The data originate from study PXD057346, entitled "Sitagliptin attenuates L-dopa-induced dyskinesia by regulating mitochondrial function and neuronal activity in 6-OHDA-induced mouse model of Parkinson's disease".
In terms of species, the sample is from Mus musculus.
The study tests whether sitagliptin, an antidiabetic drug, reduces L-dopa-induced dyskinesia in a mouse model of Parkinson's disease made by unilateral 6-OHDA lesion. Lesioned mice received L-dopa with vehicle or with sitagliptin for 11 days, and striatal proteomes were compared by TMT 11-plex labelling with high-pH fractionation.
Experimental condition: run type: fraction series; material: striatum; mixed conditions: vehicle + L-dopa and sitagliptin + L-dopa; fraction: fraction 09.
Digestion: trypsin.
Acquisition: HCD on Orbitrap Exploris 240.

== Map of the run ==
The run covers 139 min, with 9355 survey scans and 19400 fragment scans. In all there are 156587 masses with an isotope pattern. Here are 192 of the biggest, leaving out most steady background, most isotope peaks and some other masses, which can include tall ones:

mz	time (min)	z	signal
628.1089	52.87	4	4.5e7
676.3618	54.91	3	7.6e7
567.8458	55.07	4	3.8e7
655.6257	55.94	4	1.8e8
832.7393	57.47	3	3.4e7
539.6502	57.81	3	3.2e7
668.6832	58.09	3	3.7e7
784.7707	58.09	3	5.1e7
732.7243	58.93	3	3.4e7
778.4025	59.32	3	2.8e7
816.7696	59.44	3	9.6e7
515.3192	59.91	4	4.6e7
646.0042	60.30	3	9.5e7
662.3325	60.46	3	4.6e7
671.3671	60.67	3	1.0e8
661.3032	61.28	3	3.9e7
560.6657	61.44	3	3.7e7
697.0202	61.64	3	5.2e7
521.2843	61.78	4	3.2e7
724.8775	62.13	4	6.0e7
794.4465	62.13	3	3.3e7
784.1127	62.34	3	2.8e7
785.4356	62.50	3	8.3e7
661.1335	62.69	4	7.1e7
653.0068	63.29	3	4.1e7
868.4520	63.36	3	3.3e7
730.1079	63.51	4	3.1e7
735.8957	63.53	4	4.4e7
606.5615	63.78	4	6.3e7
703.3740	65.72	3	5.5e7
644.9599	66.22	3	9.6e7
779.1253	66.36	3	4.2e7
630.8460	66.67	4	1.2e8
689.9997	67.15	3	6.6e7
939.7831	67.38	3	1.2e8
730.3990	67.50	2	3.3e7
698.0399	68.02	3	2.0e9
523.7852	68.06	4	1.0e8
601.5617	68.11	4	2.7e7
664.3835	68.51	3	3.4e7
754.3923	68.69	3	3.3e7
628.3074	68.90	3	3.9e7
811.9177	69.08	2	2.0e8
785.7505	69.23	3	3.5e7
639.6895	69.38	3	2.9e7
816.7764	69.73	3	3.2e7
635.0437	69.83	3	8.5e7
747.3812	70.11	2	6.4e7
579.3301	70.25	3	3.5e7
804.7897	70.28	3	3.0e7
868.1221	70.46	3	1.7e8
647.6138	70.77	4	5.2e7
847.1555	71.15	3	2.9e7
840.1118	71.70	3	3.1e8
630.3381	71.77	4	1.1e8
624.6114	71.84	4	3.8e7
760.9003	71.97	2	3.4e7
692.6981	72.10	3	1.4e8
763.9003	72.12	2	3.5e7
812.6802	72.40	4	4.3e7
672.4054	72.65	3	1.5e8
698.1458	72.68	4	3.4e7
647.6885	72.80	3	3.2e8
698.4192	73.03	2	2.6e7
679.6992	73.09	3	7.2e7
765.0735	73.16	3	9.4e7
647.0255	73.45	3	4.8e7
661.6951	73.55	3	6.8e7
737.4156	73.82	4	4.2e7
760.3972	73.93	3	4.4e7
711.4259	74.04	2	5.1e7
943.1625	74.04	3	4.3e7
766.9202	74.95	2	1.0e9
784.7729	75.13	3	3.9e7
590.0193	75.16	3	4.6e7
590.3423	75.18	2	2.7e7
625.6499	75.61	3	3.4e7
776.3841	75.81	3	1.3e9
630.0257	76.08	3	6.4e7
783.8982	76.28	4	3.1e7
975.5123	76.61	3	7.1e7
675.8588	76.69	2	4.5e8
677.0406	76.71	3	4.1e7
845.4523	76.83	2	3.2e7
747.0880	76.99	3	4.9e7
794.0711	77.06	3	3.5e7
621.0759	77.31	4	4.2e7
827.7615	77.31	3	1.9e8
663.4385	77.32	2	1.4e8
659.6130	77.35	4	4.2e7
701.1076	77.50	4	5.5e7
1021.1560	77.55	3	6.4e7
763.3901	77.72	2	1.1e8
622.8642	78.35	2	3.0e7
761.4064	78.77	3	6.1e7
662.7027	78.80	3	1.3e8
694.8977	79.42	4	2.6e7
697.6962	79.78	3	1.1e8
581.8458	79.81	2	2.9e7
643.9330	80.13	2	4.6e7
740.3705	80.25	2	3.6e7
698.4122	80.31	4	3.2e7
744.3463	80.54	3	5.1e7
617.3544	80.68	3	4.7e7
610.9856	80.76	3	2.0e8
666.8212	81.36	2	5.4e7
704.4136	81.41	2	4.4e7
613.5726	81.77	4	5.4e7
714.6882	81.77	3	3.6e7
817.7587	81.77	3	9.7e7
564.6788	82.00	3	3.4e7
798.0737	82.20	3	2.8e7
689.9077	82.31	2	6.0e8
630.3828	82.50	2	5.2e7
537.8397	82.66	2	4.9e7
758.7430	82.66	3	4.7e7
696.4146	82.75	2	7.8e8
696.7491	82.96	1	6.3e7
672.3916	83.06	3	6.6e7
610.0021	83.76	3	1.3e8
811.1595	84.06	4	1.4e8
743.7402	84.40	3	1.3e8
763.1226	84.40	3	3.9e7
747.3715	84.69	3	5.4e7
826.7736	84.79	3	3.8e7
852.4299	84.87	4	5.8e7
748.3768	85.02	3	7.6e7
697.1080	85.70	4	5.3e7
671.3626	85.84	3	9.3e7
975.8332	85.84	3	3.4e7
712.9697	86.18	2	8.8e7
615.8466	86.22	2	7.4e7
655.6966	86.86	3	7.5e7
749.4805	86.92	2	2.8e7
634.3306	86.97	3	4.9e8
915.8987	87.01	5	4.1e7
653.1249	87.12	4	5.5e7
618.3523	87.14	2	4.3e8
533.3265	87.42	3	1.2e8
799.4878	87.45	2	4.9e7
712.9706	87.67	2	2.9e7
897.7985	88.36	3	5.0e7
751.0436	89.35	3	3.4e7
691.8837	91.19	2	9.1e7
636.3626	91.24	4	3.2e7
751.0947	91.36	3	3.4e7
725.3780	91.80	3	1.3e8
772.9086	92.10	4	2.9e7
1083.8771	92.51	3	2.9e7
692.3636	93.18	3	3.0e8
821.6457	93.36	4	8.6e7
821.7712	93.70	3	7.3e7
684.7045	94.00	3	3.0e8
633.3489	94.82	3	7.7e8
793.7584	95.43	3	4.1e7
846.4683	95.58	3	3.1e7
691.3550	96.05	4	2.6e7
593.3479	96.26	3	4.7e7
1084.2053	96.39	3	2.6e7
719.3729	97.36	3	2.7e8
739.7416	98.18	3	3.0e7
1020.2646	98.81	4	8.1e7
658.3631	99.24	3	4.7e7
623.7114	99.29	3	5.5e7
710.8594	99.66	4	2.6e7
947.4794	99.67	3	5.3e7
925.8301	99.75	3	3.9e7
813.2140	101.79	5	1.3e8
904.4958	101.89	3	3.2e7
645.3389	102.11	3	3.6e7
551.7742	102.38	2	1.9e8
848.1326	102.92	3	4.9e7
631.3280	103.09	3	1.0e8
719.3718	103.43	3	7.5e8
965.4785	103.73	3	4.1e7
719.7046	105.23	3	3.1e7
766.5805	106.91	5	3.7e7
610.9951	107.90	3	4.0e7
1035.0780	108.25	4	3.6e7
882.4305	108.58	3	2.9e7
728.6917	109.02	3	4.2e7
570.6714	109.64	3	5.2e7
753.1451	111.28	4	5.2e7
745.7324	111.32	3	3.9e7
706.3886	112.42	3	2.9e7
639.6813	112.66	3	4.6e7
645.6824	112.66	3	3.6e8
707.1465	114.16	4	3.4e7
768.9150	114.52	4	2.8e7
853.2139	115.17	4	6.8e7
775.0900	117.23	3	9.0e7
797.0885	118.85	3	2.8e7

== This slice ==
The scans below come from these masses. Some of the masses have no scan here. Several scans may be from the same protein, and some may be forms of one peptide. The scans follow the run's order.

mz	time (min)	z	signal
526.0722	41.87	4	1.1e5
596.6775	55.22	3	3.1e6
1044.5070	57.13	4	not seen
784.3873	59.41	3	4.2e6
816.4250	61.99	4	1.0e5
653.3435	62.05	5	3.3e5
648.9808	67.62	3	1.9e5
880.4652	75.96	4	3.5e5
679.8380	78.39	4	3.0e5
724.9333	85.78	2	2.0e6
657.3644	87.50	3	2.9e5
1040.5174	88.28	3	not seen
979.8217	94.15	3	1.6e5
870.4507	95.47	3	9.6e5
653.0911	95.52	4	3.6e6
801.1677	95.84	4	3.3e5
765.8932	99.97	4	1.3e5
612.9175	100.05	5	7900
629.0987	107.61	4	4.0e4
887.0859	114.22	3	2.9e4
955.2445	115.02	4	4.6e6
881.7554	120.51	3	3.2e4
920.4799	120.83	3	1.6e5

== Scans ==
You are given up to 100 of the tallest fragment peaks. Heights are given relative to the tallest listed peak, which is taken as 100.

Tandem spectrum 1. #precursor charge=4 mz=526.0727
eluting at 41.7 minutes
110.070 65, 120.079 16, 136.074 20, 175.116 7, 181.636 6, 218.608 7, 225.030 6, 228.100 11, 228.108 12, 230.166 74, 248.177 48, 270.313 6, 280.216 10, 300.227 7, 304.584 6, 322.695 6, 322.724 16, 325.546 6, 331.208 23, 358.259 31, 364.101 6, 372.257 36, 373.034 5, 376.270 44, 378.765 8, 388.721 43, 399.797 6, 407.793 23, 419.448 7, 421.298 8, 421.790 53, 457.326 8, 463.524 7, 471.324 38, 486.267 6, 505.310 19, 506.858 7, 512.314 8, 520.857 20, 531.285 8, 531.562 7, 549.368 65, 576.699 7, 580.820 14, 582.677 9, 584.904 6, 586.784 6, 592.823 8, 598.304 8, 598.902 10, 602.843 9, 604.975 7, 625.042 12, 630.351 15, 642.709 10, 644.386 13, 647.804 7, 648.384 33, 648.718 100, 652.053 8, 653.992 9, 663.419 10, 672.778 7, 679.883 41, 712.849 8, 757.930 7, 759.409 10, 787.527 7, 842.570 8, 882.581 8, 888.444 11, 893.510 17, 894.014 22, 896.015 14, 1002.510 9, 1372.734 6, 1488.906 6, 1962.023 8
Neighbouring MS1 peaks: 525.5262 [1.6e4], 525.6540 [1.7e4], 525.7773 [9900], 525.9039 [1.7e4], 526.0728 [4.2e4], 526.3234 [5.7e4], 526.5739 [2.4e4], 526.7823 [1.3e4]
Putative peptide: (+229.16)-K(+229.16)GVVVVGVEDREK(+229.16) (confidence 99%)
Protein: Translational activator of cytochrome c oxidase 1 (Taco1, Q8K0Z7)
Peak annotations: cleaved tag = 230.166; y3-NH3^2 = 322.695; b2^2 = 322.724; y3^2 = 331.208; y1-H2O = 358.259; b3^2 = 372.257; y1 = 376.270; y4^2 = 388.721; b4^2 = 421.790; b5^2 = 471.324; y2 = 505.310; b6^2 = 520.857; y7^2 = 531.285; b7^2 = 549.368; y8^2 = 580.820; b8^2 = 598.902; y9^2 = 630.351; y3-NH3 = 644.386; b9^2 = 663.419; y10^2 = 679.883; y12^2 = 757.930; y4-NH3 = 759.409; b4 = 842.570; y5-NH3 = 888.444

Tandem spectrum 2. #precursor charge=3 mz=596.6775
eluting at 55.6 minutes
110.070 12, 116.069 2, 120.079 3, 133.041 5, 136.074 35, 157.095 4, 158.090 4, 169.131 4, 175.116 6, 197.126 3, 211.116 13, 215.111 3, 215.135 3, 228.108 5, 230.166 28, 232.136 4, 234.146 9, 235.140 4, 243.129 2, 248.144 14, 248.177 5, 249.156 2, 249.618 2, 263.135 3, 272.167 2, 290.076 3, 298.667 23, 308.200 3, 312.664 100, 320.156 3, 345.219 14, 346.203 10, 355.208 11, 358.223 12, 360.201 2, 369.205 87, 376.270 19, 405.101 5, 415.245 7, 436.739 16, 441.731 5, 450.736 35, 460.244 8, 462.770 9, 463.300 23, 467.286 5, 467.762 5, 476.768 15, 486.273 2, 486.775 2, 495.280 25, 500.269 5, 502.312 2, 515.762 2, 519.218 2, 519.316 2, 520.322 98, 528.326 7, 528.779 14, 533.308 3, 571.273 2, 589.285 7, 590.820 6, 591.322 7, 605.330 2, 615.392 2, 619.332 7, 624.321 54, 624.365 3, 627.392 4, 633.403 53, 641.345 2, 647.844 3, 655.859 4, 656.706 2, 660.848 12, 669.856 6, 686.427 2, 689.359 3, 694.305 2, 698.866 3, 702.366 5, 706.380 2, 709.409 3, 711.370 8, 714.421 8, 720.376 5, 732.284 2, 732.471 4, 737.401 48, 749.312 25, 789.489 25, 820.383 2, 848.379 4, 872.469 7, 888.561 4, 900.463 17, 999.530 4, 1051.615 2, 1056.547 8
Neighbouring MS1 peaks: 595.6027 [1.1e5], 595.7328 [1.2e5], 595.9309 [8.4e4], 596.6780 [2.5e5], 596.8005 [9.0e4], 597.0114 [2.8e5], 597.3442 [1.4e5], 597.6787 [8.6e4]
Putative peptide: (+229.16)-QHELYVGVLGSK(+229.16) (confidence 99%)
Protein: N(G),N(G)-dimethylarginine dimethylaminohydrolase 1 (Ddah1, Q9CWS0)
Peak annotations: H immonium = 110.070; Y immonium = 136.074; int(VG) = 157.095; int(EL-CO) = 215.135; cleaved tag = 230.166; int(YV-CO) = 235.140; int(EL) = 243.129; b2^2 = 248.144; int(YV) = 263.135; y4-H2O^2 = 308.200; b3^2 = 312.664; int(YVG) = 320.156; b1 = 358.223; b4-H2O^2 = 360.201; b4^2 = 369.205; y1 = 376.270; b5-H2O^2 = 441.731; b5^2 = 450.736; y2 = 463.300; a2 = 467.286; b2 = 495.280; b6^2 = 500.269; y3-H2O = 502.312; y3 = 520.322; b7^2 = 528.779; y4-H2O = 615.392; b3 = 624.321; y4 = 633.403; a4 = 709.409; b4-NH3 = 720.376; y5 = 732.471; b4 = 737.401; y6 = 789.489; a5 = 872.469; y7 = 888.561; b5 = 900.463; b6 = 999.530; y8 = 1051.615; b7 = 1056.547

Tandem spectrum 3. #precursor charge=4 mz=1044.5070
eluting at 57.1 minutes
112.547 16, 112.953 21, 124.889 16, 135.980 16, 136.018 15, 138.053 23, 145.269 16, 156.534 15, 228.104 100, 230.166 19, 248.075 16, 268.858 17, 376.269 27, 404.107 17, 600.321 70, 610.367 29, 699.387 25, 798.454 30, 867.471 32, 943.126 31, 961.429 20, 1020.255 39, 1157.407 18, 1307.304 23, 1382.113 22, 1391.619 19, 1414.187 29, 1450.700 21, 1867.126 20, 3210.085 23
Putative peptide: no reliable match

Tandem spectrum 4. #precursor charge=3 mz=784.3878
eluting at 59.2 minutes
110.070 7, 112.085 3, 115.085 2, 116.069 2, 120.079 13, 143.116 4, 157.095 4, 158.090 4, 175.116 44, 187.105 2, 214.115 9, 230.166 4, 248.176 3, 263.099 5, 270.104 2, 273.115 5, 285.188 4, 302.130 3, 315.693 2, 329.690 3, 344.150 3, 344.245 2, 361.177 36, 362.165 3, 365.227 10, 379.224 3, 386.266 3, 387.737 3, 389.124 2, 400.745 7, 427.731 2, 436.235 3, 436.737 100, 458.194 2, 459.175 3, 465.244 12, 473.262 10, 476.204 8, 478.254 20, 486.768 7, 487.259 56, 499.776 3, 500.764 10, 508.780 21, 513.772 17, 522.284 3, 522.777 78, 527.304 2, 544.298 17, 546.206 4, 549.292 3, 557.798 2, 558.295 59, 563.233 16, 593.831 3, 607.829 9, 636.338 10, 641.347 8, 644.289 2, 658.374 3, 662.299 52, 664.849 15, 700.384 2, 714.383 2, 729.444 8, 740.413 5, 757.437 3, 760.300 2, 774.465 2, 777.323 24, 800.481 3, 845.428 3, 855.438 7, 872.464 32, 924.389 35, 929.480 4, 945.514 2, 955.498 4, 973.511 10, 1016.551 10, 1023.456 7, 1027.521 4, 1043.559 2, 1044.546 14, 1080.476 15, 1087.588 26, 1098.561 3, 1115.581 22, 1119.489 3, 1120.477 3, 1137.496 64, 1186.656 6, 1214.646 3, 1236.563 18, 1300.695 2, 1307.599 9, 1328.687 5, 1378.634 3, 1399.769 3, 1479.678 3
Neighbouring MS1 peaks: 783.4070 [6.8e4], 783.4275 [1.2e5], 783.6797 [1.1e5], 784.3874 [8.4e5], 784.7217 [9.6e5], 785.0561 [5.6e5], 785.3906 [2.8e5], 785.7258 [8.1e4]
Putative peptide: no confident match

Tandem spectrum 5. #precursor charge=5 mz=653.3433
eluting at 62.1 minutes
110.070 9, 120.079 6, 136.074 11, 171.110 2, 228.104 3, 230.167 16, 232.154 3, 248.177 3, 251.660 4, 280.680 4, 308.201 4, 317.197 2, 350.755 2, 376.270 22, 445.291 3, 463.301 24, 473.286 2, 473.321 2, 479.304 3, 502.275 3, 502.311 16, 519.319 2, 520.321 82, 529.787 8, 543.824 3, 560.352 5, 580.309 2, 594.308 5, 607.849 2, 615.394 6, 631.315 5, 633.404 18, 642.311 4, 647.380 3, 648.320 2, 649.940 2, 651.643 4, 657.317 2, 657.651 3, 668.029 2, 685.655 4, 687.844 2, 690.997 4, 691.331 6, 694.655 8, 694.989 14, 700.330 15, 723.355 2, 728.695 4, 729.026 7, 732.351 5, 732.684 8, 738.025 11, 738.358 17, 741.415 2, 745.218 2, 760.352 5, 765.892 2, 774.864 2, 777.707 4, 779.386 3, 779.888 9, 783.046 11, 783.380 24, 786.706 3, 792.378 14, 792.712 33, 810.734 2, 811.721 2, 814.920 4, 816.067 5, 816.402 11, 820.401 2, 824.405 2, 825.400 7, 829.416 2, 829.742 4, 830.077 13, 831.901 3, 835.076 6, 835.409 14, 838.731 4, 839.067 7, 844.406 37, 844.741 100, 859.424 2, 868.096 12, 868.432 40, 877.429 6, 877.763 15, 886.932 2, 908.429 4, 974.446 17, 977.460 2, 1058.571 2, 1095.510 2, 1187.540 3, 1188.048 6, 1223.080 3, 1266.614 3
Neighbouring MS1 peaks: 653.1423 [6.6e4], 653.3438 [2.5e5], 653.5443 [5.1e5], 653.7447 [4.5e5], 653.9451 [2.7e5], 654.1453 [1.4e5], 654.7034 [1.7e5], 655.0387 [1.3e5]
Against scan 2, this peptide measures about 1474.67 Da heavier. Recurring here: scan 2's y1, y2, y3 and y4.
Putative peptide: (+229.16)-SQGEEVDFARAERQHELYVGVLGSK(+229.16) (confidence 99%)
Protein: N(G),N(G)-dimethylarginine dimethylaminohydrolase 1 (Ddah1, Q9CWS0)
Peak annotations: H immonium = 110.070; F immonium = 120.079; Y immonium = 136.074; cleaved tag = 230.167; y2^2 = 232.154; y3-H2O^2 = 251.660; y4-H2O^2 = 308.201; b1 = 317.197; y1 = 376.270; y2-H2O = 445.291; y2 = 463.301; b3 = 502.275; y3-H2O = 502.311; y3 = 520.321; y4-H2O = 615.394; b4 = 631.315; y4 = 633.404; y10^2 = 647.380; precursor-NH3^5 = 649.940; b15^3 = 657.317; b15^3 iso1 = 657.651; b16^3 = 700.330; b17^3 = 738.025; b17^3 iso1 = 738.358; b5 = 760.352; b12^2 = 774.864; b18^3 = 792.378; b18^3 iso1 = 792.712; b19^3 = 825.400; b20^3 = 844.406; b20^3 iso1 = 844.741; b6 = 859.424; b21^3 = 877.429; b21^3 iso1 = 877.763; b14-NH3^2 = 908.429; b7 = 974.446

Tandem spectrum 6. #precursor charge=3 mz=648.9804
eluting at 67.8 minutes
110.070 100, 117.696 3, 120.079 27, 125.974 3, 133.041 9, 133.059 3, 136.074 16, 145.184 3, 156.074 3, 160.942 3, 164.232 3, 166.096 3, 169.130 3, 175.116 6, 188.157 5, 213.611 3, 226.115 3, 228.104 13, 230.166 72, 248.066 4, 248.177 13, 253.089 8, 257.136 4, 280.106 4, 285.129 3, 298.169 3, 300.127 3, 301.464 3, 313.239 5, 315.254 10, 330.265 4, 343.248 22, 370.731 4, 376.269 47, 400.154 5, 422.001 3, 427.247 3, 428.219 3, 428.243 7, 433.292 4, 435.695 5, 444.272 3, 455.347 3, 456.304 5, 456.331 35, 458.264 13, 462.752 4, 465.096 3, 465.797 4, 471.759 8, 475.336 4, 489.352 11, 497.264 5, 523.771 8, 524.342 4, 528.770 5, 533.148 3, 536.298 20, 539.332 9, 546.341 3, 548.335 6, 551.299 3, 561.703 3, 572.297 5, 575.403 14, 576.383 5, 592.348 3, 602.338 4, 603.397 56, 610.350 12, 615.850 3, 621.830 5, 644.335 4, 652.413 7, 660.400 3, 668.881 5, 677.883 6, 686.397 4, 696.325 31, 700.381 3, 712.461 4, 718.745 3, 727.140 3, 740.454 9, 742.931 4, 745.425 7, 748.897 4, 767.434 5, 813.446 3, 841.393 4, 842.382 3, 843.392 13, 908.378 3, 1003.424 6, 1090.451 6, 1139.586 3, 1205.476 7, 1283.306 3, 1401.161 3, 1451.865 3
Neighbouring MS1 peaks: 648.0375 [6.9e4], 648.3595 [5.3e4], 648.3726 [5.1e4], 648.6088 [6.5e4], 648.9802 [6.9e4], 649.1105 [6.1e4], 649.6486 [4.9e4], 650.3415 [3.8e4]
Putative peptide: (+229.16)-LIFHN(+0.98)SC(+57.02)FC(+57.02)C(+57.02)K(+229.16) (confidence 99%)
Protein: LIM domain-containing protein 2 (Limd2, Q8BGB5)
Peak annotations: H immonium = 110.070; F immonium = 120.079; C(cam) immonium = 133.041; cleaved tag = 230.166; int(SC(+57.02)) = 248.066; int(HN(+0.98)) = 253.089; int(FH-CO) = 257.136; int(FH) = 285.129; a1 = 315.254; b1 = 343.248; b4^2 = 370.731; y1 = 376.269; int(FHN(+0.98)) = 400.154; b5^2 = 428.243; b2 = 456.331; b6-H2O^2 = 462.752; b6^2 = 471.759; y2 = 536.298; a3 = 575.403; b3 = 603.397; y3 = 696.325; a4 = 712.461; b4 = 740.454; y4 = 843.392; y5 = 1003.424; y6 = 1090.451; y7 = 1205.476

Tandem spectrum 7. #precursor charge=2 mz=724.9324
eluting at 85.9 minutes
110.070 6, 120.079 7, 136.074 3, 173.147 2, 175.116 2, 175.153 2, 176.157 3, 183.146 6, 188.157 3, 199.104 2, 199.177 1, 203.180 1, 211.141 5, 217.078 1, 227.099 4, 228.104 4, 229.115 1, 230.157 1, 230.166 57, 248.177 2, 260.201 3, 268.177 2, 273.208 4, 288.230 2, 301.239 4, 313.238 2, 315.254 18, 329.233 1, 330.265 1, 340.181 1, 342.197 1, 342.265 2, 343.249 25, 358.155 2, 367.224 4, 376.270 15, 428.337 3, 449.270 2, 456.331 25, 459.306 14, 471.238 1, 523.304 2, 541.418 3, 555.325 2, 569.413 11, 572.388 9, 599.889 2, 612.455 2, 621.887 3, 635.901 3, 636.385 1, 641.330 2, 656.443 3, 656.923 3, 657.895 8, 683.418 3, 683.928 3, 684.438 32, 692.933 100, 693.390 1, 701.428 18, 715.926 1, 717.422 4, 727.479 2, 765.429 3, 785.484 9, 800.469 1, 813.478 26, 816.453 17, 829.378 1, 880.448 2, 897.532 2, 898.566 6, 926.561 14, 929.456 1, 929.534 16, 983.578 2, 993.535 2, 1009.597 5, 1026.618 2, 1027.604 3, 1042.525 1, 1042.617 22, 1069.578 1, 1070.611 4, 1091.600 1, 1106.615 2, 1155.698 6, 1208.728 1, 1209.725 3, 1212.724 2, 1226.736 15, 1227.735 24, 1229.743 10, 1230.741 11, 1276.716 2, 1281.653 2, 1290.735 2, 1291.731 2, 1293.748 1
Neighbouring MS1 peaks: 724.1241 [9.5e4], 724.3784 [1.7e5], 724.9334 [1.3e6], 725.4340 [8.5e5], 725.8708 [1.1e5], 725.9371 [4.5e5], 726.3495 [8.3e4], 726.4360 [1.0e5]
Putative peptide: (+229.16)-ILLDELM(+15.99)K(+229.16) (confidence 99%)
Protein: Leucine-rich repeat serine/threonine-protein kinase 2 (Lrrk2, Q5S006)
Peak annotations: cleaved tag = 230.166; a1 = 315.254; int(LLD) = 342.197; b1 = 343.249; int(LDE) = 358.155; y1 = 376.270; a2 = 428.337; b2 = 456.331; y2-CH4SO = 459.306; int(LLDE) = 471.238; y2 = 523.304; a3 = 541.418; b3 = 569.413; y3-CH4SO = 572.388; y3 = 636.385; a4 = 656.443; b4 = 684.438; precursor-CH4SO^2 = 692.933; y4-CH4SO = 701.428; precursor-H2O^2 = 715.926; y4 = 765.429; a5 = 785.484; b5 = 813.478; y5-CH4SO = 816.453; y5 = 880.448; a6 = 898.566; b6 = 926.561; y6-CH4SO = 929.534; y6 = 993.535; b7-CH4SO = 1009.597; y7-CH4SO = 1042.617; y7 = 1106.615

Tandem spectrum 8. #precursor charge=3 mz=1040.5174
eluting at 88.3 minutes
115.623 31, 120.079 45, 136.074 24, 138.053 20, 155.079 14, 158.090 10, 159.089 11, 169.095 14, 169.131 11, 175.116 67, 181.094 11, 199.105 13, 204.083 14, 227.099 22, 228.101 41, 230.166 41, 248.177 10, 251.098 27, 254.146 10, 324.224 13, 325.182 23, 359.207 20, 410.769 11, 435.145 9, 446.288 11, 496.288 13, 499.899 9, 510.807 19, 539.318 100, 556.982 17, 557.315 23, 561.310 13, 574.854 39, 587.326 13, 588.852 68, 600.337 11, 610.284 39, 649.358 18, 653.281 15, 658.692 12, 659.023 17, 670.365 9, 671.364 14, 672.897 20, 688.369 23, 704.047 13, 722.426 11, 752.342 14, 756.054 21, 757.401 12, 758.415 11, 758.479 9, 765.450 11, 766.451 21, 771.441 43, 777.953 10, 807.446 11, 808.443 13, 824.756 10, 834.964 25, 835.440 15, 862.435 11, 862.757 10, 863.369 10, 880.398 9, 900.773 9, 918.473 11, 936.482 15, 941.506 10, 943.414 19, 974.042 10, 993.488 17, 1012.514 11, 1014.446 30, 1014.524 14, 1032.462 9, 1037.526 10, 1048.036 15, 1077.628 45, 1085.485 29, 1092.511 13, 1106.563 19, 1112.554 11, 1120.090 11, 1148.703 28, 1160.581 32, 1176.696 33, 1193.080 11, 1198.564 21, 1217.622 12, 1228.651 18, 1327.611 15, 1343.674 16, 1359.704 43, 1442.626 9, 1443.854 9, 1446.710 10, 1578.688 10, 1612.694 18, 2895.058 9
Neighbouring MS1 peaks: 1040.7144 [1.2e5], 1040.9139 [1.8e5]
Putative peptide: (+229.16)-K(+229.16)NFATGVPAVSM(+15.99)DELAAFADSYGQR (confidence 99%)
Protein: Immunoglobulin-like domain-containing receptor 2 (Ildr2, B5TVM2)
Peak annotations: F immonium = 120.079; Y immonium = 136.074; y1-NH3 = 158.090; y1 = 175.116; cleaved tag = 230.166; int(GVP) = 254.146; int(GVPA) = 325.182; b5^2 = 510.807; b6^2 = 539.318; b7^2 = 588.852; y5 = 610.284; b9^2 = 672.897; b10^2 = 722.426; y8 = 943.414; y9 = 1014.446; b6 = 1077.628; y10 = 1085.485; a7 = 1148.703; b7 = 1176.696; y11 = 1198.564; y12 = 1327.611; y13 = 1442.626; b10 = 1443.854; y15-CH4SO = 1612.694

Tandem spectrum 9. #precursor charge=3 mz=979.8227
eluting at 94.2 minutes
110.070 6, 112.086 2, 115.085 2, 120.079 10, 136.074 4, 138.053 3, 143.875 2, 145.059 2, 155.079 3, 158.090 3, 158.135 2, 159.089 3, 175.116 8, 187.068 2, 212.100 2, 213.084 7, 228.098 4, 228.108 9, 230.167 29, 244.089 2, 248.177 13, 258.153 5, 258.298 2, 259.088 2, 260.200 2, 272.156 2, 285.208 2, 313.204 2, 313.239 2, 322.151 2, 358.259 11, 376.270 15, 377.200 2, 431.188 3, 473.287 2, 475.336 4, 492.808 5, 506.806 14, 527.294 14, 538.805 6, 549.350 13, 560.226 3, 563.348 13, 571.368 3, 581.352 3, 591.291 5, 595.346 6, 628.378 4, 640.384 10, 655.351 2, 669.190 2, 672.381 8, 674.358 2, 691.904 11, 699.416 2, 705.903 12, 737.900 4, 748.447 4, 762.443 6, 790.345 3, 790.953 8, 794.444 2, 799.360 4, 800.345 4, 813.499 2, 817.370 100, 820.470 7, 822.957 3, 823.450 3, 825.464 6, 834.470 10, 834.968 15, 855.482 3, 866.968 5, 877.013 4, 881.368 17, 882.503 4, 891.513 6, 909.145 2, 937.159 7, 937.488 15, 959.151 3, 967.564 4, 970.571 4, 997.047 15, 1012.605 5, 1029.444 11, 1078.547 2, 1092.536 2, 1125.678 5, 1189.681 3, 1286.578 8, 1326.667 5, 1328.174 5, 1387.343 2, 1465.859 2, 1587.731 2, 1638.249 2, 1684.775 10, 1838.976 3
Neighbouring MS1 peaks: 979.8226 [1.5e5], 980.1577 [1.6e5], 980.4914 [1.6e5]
Putative peptide: (+229.16)-M(+15.99)VDQK(+229.16)LPGMIGSLPDPFGEEM(+15.99)R (confidence 99%)
Protein: Acid ceramidase (Asah1, Q9WV54)
Peak annotations: R-NH3 immonium = 112.086; F immonium = 120.079; y1-NH3 = 158.090; y1 = 175.116; cleaved tag = 230.167; y2-CH4SO = 258.153; y2 = 322.151; b1 = 377.200; int(PFGE) = 431.188; b3-CH4SO = 527.294; b5^2 = 538.805; int(PFGEE) = 560.226; b3 = 591.291; b6^2 = 595.346; b4-CH4SO = 655.351; b8^2 = 672.381; b9^2 = 737.900; b10^2 = 794.444; y7-CH4SO = 817.370; b11^2 = 822.957; y7 = 881.368; b5-CH4SO = 1012.605; y9-CH4SO = 1029.444; b6 = 1189.681; y12-CH4SO = 1286.578; y15-CH4SO = 1587.731; y16-CH4SO = 1684.775

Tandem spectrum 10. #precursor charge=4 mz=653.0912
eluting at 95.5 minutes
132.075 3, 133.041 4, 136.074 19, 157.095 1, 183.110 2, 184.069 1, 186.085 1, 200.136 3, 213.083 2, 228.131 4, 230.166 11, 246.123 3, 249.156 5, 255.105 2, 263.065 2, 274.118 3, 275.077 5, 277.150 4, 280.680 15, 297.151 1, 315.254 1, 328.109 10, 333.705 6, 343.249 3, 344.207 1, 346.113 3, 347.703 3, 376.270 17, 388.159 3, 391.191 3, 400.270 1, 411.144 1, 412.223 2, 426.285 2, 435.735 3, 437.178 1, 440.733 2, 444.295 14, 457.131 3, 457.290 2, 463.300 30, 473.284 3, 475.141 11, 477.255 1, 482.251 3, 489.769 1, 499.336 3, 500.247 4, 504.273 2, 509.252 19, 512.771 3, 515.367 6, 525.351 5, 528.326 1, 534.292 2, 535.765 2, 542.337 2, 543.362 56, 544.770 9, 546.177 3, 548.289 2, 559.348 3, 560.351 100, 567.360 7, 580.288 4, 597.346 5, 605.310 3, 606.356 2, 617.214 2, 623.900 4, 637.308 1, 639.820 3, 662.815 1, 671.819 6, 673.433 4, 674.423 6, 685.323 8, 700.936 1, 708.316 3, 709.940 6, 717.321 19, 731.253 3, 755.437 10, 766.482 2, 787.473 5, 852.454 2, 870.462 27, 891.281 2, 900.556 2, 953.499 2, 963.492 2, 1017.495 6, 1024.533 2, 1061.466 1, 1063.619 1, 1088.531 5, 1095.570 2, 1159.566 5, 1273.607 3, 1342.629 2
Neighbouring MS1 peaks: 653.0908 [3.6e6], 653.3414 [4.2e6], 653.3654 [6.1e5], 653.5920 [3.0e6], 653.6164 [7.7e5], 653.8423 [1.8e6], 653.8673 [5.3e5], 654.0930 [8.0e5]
Putative peptide: (+229.16)-LTVPDDM(+15.99)AANC(+57.02)IYLNIPSK(+229.16) (confidence 99%)
Protein: N(G),N(G)-dimethylarginine dimethylaminohydrolase 1 (Ddah1, Q9CWS0)
Peak annotations: C(cam) immonium = 133.041; Y immonium = 136.074; int(AN) = 186.085; int(LN-CO) = 200.136; int(PD) = 213.083; int(LN) = 228.131; cleaved tag = 230.166; int(C(+57.02)I-CO) = 246.123; int(IY-CO) = 249.156; int(DM(+15.99)) = 263.065; int(C(+57.02)I) = 274.118; int(NC(+57.02)) = 275.077; int(IY) = 277.150; y3^2 = 280.680; a1 = 315.254; int(PDD) = 328.109; b1 = 343.249; int(ANC(+57.02)) = 346.113; y1 = 376.270; int(NC(+57.02)I) = 388.159; int(YLN) = 391.191; b2-H2O = 426.285; int(C(+57.02)IY) = 437.178; b2 = 444.295; y2 = 463.300; int(PDDM(+15.99)) = 475.141; int(IYLN) = 504.273; a3 = 515.367; b3-H2O = 525.351; y3-H2O = 542.337; b3 = 543.362; int(PDDM(+15.99)A) = 546.177; y3 = 560.351; int(PDDM(+15.99)AA) = 617.214; y4 = 673.433; b5 = 755.437; y5 = 787.473; b6-H2O = 852.454; b6 = 870.462; y6 = 900.556; b7-CH4SO = 953.499; b7 = 1017.495; b8-CH4SO = 1024.533; y7 = 1063.619; b8 = 1088.531; b9-CH4SO = 1095.570; b9 = 1159.566; b10 = 1273.607

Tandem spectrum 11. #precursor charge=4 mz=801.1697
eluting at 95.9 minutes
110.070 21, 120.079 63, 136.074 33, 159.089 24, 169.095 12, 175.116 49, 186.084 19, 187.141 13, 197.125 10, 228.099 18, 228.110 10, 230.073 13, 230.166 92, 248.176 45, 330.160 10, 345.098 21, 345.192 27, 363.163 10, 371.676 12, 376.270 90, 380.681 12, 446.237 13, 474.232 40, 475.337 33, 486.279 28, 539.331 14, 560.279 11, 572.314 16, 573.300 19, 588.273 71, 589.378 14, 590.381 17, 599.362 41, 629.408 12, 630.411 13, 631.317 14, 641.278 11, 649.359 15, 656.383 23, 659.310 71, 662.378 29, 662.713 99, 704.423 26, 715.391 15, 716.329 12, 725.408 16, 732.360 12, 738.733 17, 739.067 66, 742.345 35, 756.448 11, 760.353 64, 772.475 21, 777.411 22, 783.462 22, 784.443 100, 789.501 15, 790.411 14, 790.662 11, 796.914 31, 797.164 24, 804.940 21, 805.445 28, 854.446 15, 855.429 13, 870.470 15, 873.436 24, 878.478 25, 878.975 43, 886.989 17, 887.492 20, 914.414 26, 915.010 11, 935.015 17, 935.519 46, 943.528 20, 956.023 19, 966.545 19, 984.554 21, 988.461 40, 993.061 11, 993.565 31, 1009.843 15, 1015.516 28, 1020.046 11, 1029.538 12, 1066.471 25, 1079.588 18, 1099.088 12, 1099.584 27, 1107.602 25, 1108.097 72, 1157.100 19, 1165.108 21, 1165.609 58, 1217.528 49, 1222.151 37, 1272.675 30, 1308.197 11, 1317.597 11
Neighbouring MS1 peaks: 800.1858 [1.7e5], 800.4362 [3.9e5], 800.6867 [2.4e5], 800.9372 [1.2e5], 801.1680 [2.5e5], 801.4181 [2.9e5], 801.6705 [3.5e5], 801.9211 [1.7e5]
Putative peptide: (+229.16)-DENATLDGGDVLFTGREFFVGLSK(+229.16)R (confidence 99%)
Protein: N(G),N(G)-dimethylarginine dimethylaminohydrolase 1 (Ddah1, Q9CWS0)
Peak annotations: F immonium = 120.079; y1 = 175.116; int(DGG) = 230.073; cleaved tag = 230.166; int(TLD) = 330.160; int(DGGD) = 345.098; b1 = 345.192; a2 = 446.237; b2 = 474.232; a3 = 560.279; b3 = 588.273; a4 = 631.317; b4 = 659.310; y15^3 = 662.378; a5 = 732.360; y18^3 = 738.733; b5-H2O = 742.345; b5 = 760.353; y5-NH3 = 772.475; y5 = 789.501; precursor-NH3^4 = 796.914; precursor-NH3^4 iso1 = 797.164; y12-NH3^2 = 804.940; y12-NH3^2 iso1 = 805.445; b6-H2O = 855.429; b6 = 873.436; y13-NH3^2 = 878.478; y13-NH3^2 iso1 = 878.975; y13^2 = 886.989; y13^2 iso1 = 887.492; y14-NH3^2 = 935.015; y14^2 = 943.528; y15-NH3^2 = 984.554; b7 = 988.461; y15^2 = 993.061; b24^3 = 1009.843; y18-NH3^2 = 1099.088; y18-NH3^2 iso1 = 1099.584; y18^2 = 1107.602; y19^2 = 1165.108; y19^2 iso1 = 1165.609; b10 = 1217.528

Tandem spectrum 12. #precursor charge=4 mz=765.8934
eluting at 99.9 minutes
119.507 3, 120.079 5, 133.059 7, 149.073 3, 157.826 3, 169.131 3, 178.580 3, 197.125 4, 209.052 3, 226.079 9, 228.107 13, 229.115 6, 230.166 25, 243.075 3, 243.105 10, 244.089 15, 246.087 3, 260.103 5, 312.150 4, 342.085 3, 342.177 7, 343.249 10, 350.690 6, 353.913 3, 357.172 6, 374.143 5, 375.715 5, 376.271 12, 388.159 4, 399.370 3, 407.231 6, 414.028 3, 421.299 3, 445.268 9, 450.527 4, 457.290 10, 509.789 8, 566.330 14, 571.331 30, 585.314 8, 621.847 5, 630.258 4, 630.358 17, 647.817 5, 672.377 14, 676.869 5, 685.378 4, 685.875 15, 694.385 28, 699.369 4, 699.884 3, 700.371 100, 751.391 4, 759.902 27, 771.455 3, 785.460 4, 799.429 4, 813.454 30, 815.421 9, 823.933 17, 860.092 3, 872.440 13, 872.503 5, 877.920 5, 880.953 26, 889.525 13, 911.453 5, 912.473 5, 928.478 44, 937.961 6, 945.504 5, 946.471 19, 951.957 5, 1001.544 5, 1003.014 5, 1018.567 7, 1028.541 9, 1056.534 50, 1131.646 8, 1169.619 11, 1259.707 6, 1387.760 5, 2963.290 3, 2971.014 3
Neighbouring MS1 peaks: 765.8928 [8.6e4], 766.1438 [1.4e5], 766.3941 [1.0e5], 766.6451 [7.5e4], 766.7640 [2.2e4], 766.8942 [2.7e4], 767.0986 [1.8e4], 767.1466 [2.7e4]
Putative peptide: (+229.16)-INNEIDQLMNQMQQIETQQRK(+229.16) (confidence 99%)
Protein: Structural maintenance of chromosomes protein 3 (Smc3, Q9CW03)
Peak annotations: int(NE-H2O) = 226.079; int(ID) = 229.115; cleaved tag = 230.166; int(NQ) = 243.105; int(NE) = 244.089; int(MN) = 246.087; int(QM) = 260.103; b1 = 343.249; int(NEI) = 357.172; int(MNQ) = 374.143; y1 = 376.271; int(QMQ) = 388.159; y5^2 = 445.268; b2 = 457.290; y6^2 = 509.789; y7^2 = 566.330; b3 = 571.331; y8-NH3^2 = 621.847; y8^2 = 630.358; a4 = 672.377; y9-H2O^2 = 685.378; y9-NH3^2 = 685.875; y9^2 = 694.385; b4 = 700.371; y10-NH3^2 = 751.391; y10^2 = 759.902; y4-NH3 = 771.455; a5 = 785.460; b5 = 813.454; y11-NH3^2 = 815.421; y11^2 = 823.933; y12-NH3^2 = 872.440; y5-NH3 = 872.503; y12^2 = 880.953; y5 = 889.525; b6-NH3 = 911.453; b6 = 928.478; y13-NH3^2 = 937.961; y13^2 = 946.471; y6-NH3 = 1001.544; y14^2 = 1003.014; y6 = 1018.567; a7 = 1028.541; b7 = 1056.534; y7 = 1131.646; b8 = 1169.619; y8 = 1259.707; y9 = 1387.760

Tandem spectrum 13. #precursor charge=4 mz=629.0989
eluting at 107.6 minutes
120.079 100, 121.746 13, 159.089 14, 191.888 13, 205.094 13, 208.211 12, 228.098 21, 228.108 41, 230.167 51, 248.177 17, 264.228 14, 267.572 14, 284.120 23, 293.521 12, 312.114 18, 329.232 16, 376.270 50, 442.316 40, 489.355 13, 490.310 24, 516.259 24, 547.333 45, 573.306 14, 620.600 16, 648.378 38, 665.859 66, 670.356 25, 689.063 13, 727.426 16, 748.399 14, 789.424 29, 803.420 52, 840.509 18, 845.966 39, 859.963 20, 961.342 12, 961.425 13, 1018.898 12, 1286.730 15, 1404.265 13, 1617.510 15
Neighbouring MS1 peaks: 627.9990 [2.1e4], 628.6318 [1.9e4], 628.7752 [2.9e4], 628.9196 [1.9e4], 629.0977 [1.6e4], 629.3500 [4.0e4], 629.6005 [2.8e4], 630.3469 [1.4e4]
Putative peptide: (+229.16)-VLPFFERPDFQLFTGNK(+229.16) (confidence 99%)
Protein: ERO1-like protein alpha (Ero1a, Q8R180)
Peak annotations: F immonium = 120.079; cleaved tag = 230.167; b1 = 329.232; y1 = 376.270; b2 = 442.316; y2 = 490.310; y3 = 547.333; y4 = 648.378; b9^2 = 665.859; b11^2 = 803.420; b12^2 = 859.963

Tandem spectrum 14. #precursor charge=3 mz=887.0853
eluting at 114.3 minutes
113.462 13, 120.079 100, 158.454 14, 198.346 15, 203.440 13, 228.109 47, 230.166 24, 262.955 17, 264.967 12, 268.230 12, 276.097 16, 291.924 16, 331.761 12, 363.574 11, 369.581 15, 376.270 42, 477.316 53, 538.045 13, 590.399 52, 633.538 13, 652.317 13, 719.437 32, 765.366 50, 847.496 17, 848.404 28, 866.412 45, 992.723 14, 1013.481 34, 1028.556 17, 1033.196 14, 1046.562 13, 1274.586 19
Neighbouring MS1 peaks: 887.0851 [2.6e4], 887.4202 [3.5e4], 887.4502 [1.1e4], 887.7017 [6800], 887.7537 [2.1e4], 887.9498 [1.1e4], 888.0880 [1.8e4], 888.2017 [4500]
Putative peptide: (+229.16)-LC(+57.02)FN(+0.98)TFFNFEDM(+15.99)QEITK(+229.16) (confidence 95%)
Protein: Protein NDRG4 (Ndrg4, Q8BTG7)
Peak annotations: F immonium = 120.079; cleaved tag = 230.166; int(M(+15.99)Q) = 276.097; y1 = 376.270; y2 = 477.316; y3 = 590.399; y4 = 719.437; b4 = 765.366; y5 = 847.496; b5-H2O = 848.404; b5 = 866.412; b6 = 1013.481; b8 = 1274.586

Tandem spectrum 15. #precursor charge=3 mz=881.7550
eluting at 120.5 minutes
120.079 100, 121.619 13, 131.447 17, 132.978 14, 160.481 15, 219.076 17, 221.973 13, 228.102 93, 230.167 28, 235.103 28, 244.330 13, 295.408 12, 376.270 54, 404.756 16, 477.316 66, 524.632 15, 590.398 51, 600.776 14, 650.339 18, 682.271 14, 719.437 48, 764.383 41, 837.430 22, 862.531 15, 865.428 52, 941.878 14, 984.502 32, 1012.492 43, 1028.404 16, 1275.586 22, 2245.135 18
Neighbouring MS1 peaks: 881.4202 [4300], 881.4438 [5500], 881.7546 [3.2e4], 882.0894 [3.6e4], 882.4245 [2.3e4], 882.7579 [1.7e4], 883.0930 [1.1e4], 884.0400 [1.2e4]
Against scan 14, this peptide measures about 15.99 Da lighter. Shared peaks include that scan's y1, y2, y3 and y4.
Putative peptide: (+229.16)-LC(+57.02)FNTFFN(+0.98)FEDMQEITK(+229.16) (confidence 70%); alternatively (+229.16)-LC(+57.02)FNTFFNFEDMQ(+0.98)EITK(+229.16) (confidence 15%)
Protein: Protein NDRG4 (Ndrg4, Q8BTG7)
Peak annotations for the leading candidate: F immonium = 120.079; cleaved tag = 230.167; y1 = 376.270; y2 = 477.316; y3 = 590.398; b3 = 650.339; y4 = 719.437; b4 = 764.383; a5 = 837.430; b5 = 865.428; a6 = 984.502; b6 = 1012.492

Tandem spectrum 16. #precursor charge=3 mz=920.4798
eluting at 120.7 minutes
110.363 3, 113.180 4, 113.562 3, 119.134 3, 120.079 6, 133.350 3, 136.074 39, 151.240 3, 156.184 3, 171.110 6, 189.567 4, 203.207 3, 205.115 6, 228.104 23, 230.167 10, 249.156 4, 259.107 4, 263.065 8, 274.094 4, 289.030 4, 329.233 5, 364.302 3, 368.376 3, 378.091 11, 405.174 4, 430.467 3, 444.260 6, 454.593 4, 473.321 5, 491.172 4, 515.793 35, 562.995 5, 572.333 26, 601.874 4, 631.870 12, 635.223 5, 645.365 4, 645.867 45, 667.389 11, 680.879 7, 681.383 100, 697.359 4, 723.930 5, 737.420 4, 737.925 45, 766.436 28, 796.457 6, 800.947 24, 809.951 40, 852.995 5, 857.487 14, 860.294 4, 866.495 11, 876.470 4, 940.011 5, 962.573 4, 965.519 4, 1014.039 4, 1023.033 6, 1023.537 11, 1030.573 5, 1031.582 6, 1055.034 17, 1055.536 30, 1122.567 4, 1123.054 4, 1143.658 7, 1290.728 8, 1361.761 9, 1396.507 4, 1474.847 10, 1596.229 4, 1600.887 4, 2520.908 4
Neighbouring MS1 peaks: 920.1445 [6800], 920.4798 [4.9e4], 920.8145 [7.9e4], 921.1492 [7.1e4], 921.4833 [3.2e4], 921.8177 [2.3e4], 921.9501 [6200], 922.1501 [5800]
Putative peptide: (+229.16)-VDK(+229.16)NDIFAIGSLM(+15.99)DDYLGLVS (confidence 99%)
Protein: DNA-directed RNA polymerase II subunit RPB7 (Polr2g, P62488)
Peak annotations: F immonium = 120.079; Y immonium = 136.074; int(IG) = 171.110; y2 = 205.115; cleaved tag = 230.167; int(M(+15.99)D) = 263.065; b1 = 329.233; int(M(+15.99)DD) = 378.091; int(GSLM(+15.99)) = 405.174; b2 = 444.260; int(LM(+15.99)DD) = 491.172; b5^2 = 515.793; b6^2 = 572.333; b7^2 = 645.867; b8^2 = 681.383; b9^2 = 737.925; b10^2 = 766.436; b11-H2O^2 = 800.947; b11^2 = 809.951; b12-H2O^2 = 857.487; b12^2 = 866.495; b13^2 = 940.011; b5 = 1030.573; b15^2 = 1055.034; b15^2 iso1 = 1055.536; b6 = 1143.658; b7 = 1290.728; b8 = 1361.761; b9 = 1474.847; b11-H2O = 1600.887

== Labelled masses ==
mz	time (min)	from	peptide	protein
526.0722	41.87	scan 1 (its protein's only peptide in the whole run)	(+229.16)-K(+229.16)GVVVVGVEDREK(+229.16)	Taco1 (rests on one peptide)
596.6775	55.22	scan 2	(+229.16)-QHELYVGVLGSK(+229.16)	Ddah1
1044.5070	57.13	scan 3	unknown	-
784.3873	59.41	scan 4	unknown	-
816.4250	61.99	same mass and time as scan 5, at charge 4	(+229.16)-SQGEEVDFARAERQHELYVGVLGSK(+229.16)	Ddah1
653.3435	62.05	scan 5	(+229.16)-SQGEEVDFARAERQHELYVGVLGSK(+229.16)	Ddah1
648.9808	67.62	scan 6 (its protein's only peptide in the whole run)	(+229.16)-LIFHN(+0.98)SC(+57.02)FC(+57.02)C(+57.02)K(+229.16)	Limd2 (rests on one peptide)
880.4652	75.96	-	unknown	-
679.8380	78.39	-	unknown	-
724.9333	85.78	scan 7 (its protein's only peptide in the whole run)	(+229.16)-ILLDELM(+15.99)K(+229.16)	Lrrk2 (rests on one peptide)
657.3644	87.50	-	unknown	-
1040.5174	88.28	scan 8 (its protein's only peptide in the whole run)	(+229.16)-K(+229.16)NFATGVPAVSM(+15.99)DELAAFADSYGQR	Ildr2 (rests on one peptide)
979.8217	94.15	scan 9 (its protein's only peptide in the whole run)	(+229.16)-M(+15.99)VDQK(+229.16)LPGMIGSLPDPFGEEM(+15.99)R	Asah1 (rests on one peptide)
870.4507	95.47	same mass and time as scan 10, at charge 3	(+229.16)-LTVPDDM(+15.99)AANC(+57.02)IYLNIPSK(+229.16)	Ddah1
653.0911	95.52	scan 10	(+229.16)-LTVPDDM(+15.99)AANC(+57.02)IYLNIPSK(+229.16)	Ddah1
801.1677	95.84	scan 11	(+229.16)-DENATLDGGDVLFTGREFFVGLSK(+229.16)R	Ddah1
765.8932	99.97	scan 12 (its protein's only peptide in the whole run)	(+229.16)-INNEIDQLMNQMQQIETQQRK(+229.16)	Smc3 (rests on one peptide)
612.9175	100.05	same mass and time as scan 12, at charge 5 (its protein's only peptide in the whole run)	(+229.16)-INNEIDQLMNQMQQIETQQRK(+229.16)	Smc3 (rests on one peptide)
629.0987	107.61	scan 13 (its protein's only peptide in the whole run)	(+229.16)-VLPFFERPDFQLFTGNK(+229.16)	Ero1a (rests on one peptide)
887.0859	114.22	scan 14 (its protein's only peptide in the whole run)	(+229.16)-LC(+57.02)FN(+0.98)TFFNFEDM(+15.99)QEITK(+229.16)	Ndrg4 (rests on one peptide)
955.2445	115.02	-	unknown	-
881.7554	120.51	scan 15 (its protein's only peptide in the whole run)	(+229.16)-LC(+57.02)FNTFFN(+0.98)FEDMQEITK(+229.16) (uncertain)	Ndrg4 (rests on one peptide)
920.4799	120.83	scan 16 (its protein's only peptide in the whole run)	(+229.16)-VDK(+229.16)NDIFAIGSLM(+15.99)DDYLGLVS	Polr2g (rests on one peptide)

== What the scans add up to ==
- Scans 2, 5, 10 and 11: 4 peptides of N(G),N(G)-dimethylarginine dimethylaminohydrolase 1 (Ddah1, Q9CWS0). These scans cover residues 33-57, 121-145 and 212-230 of its 285 residues.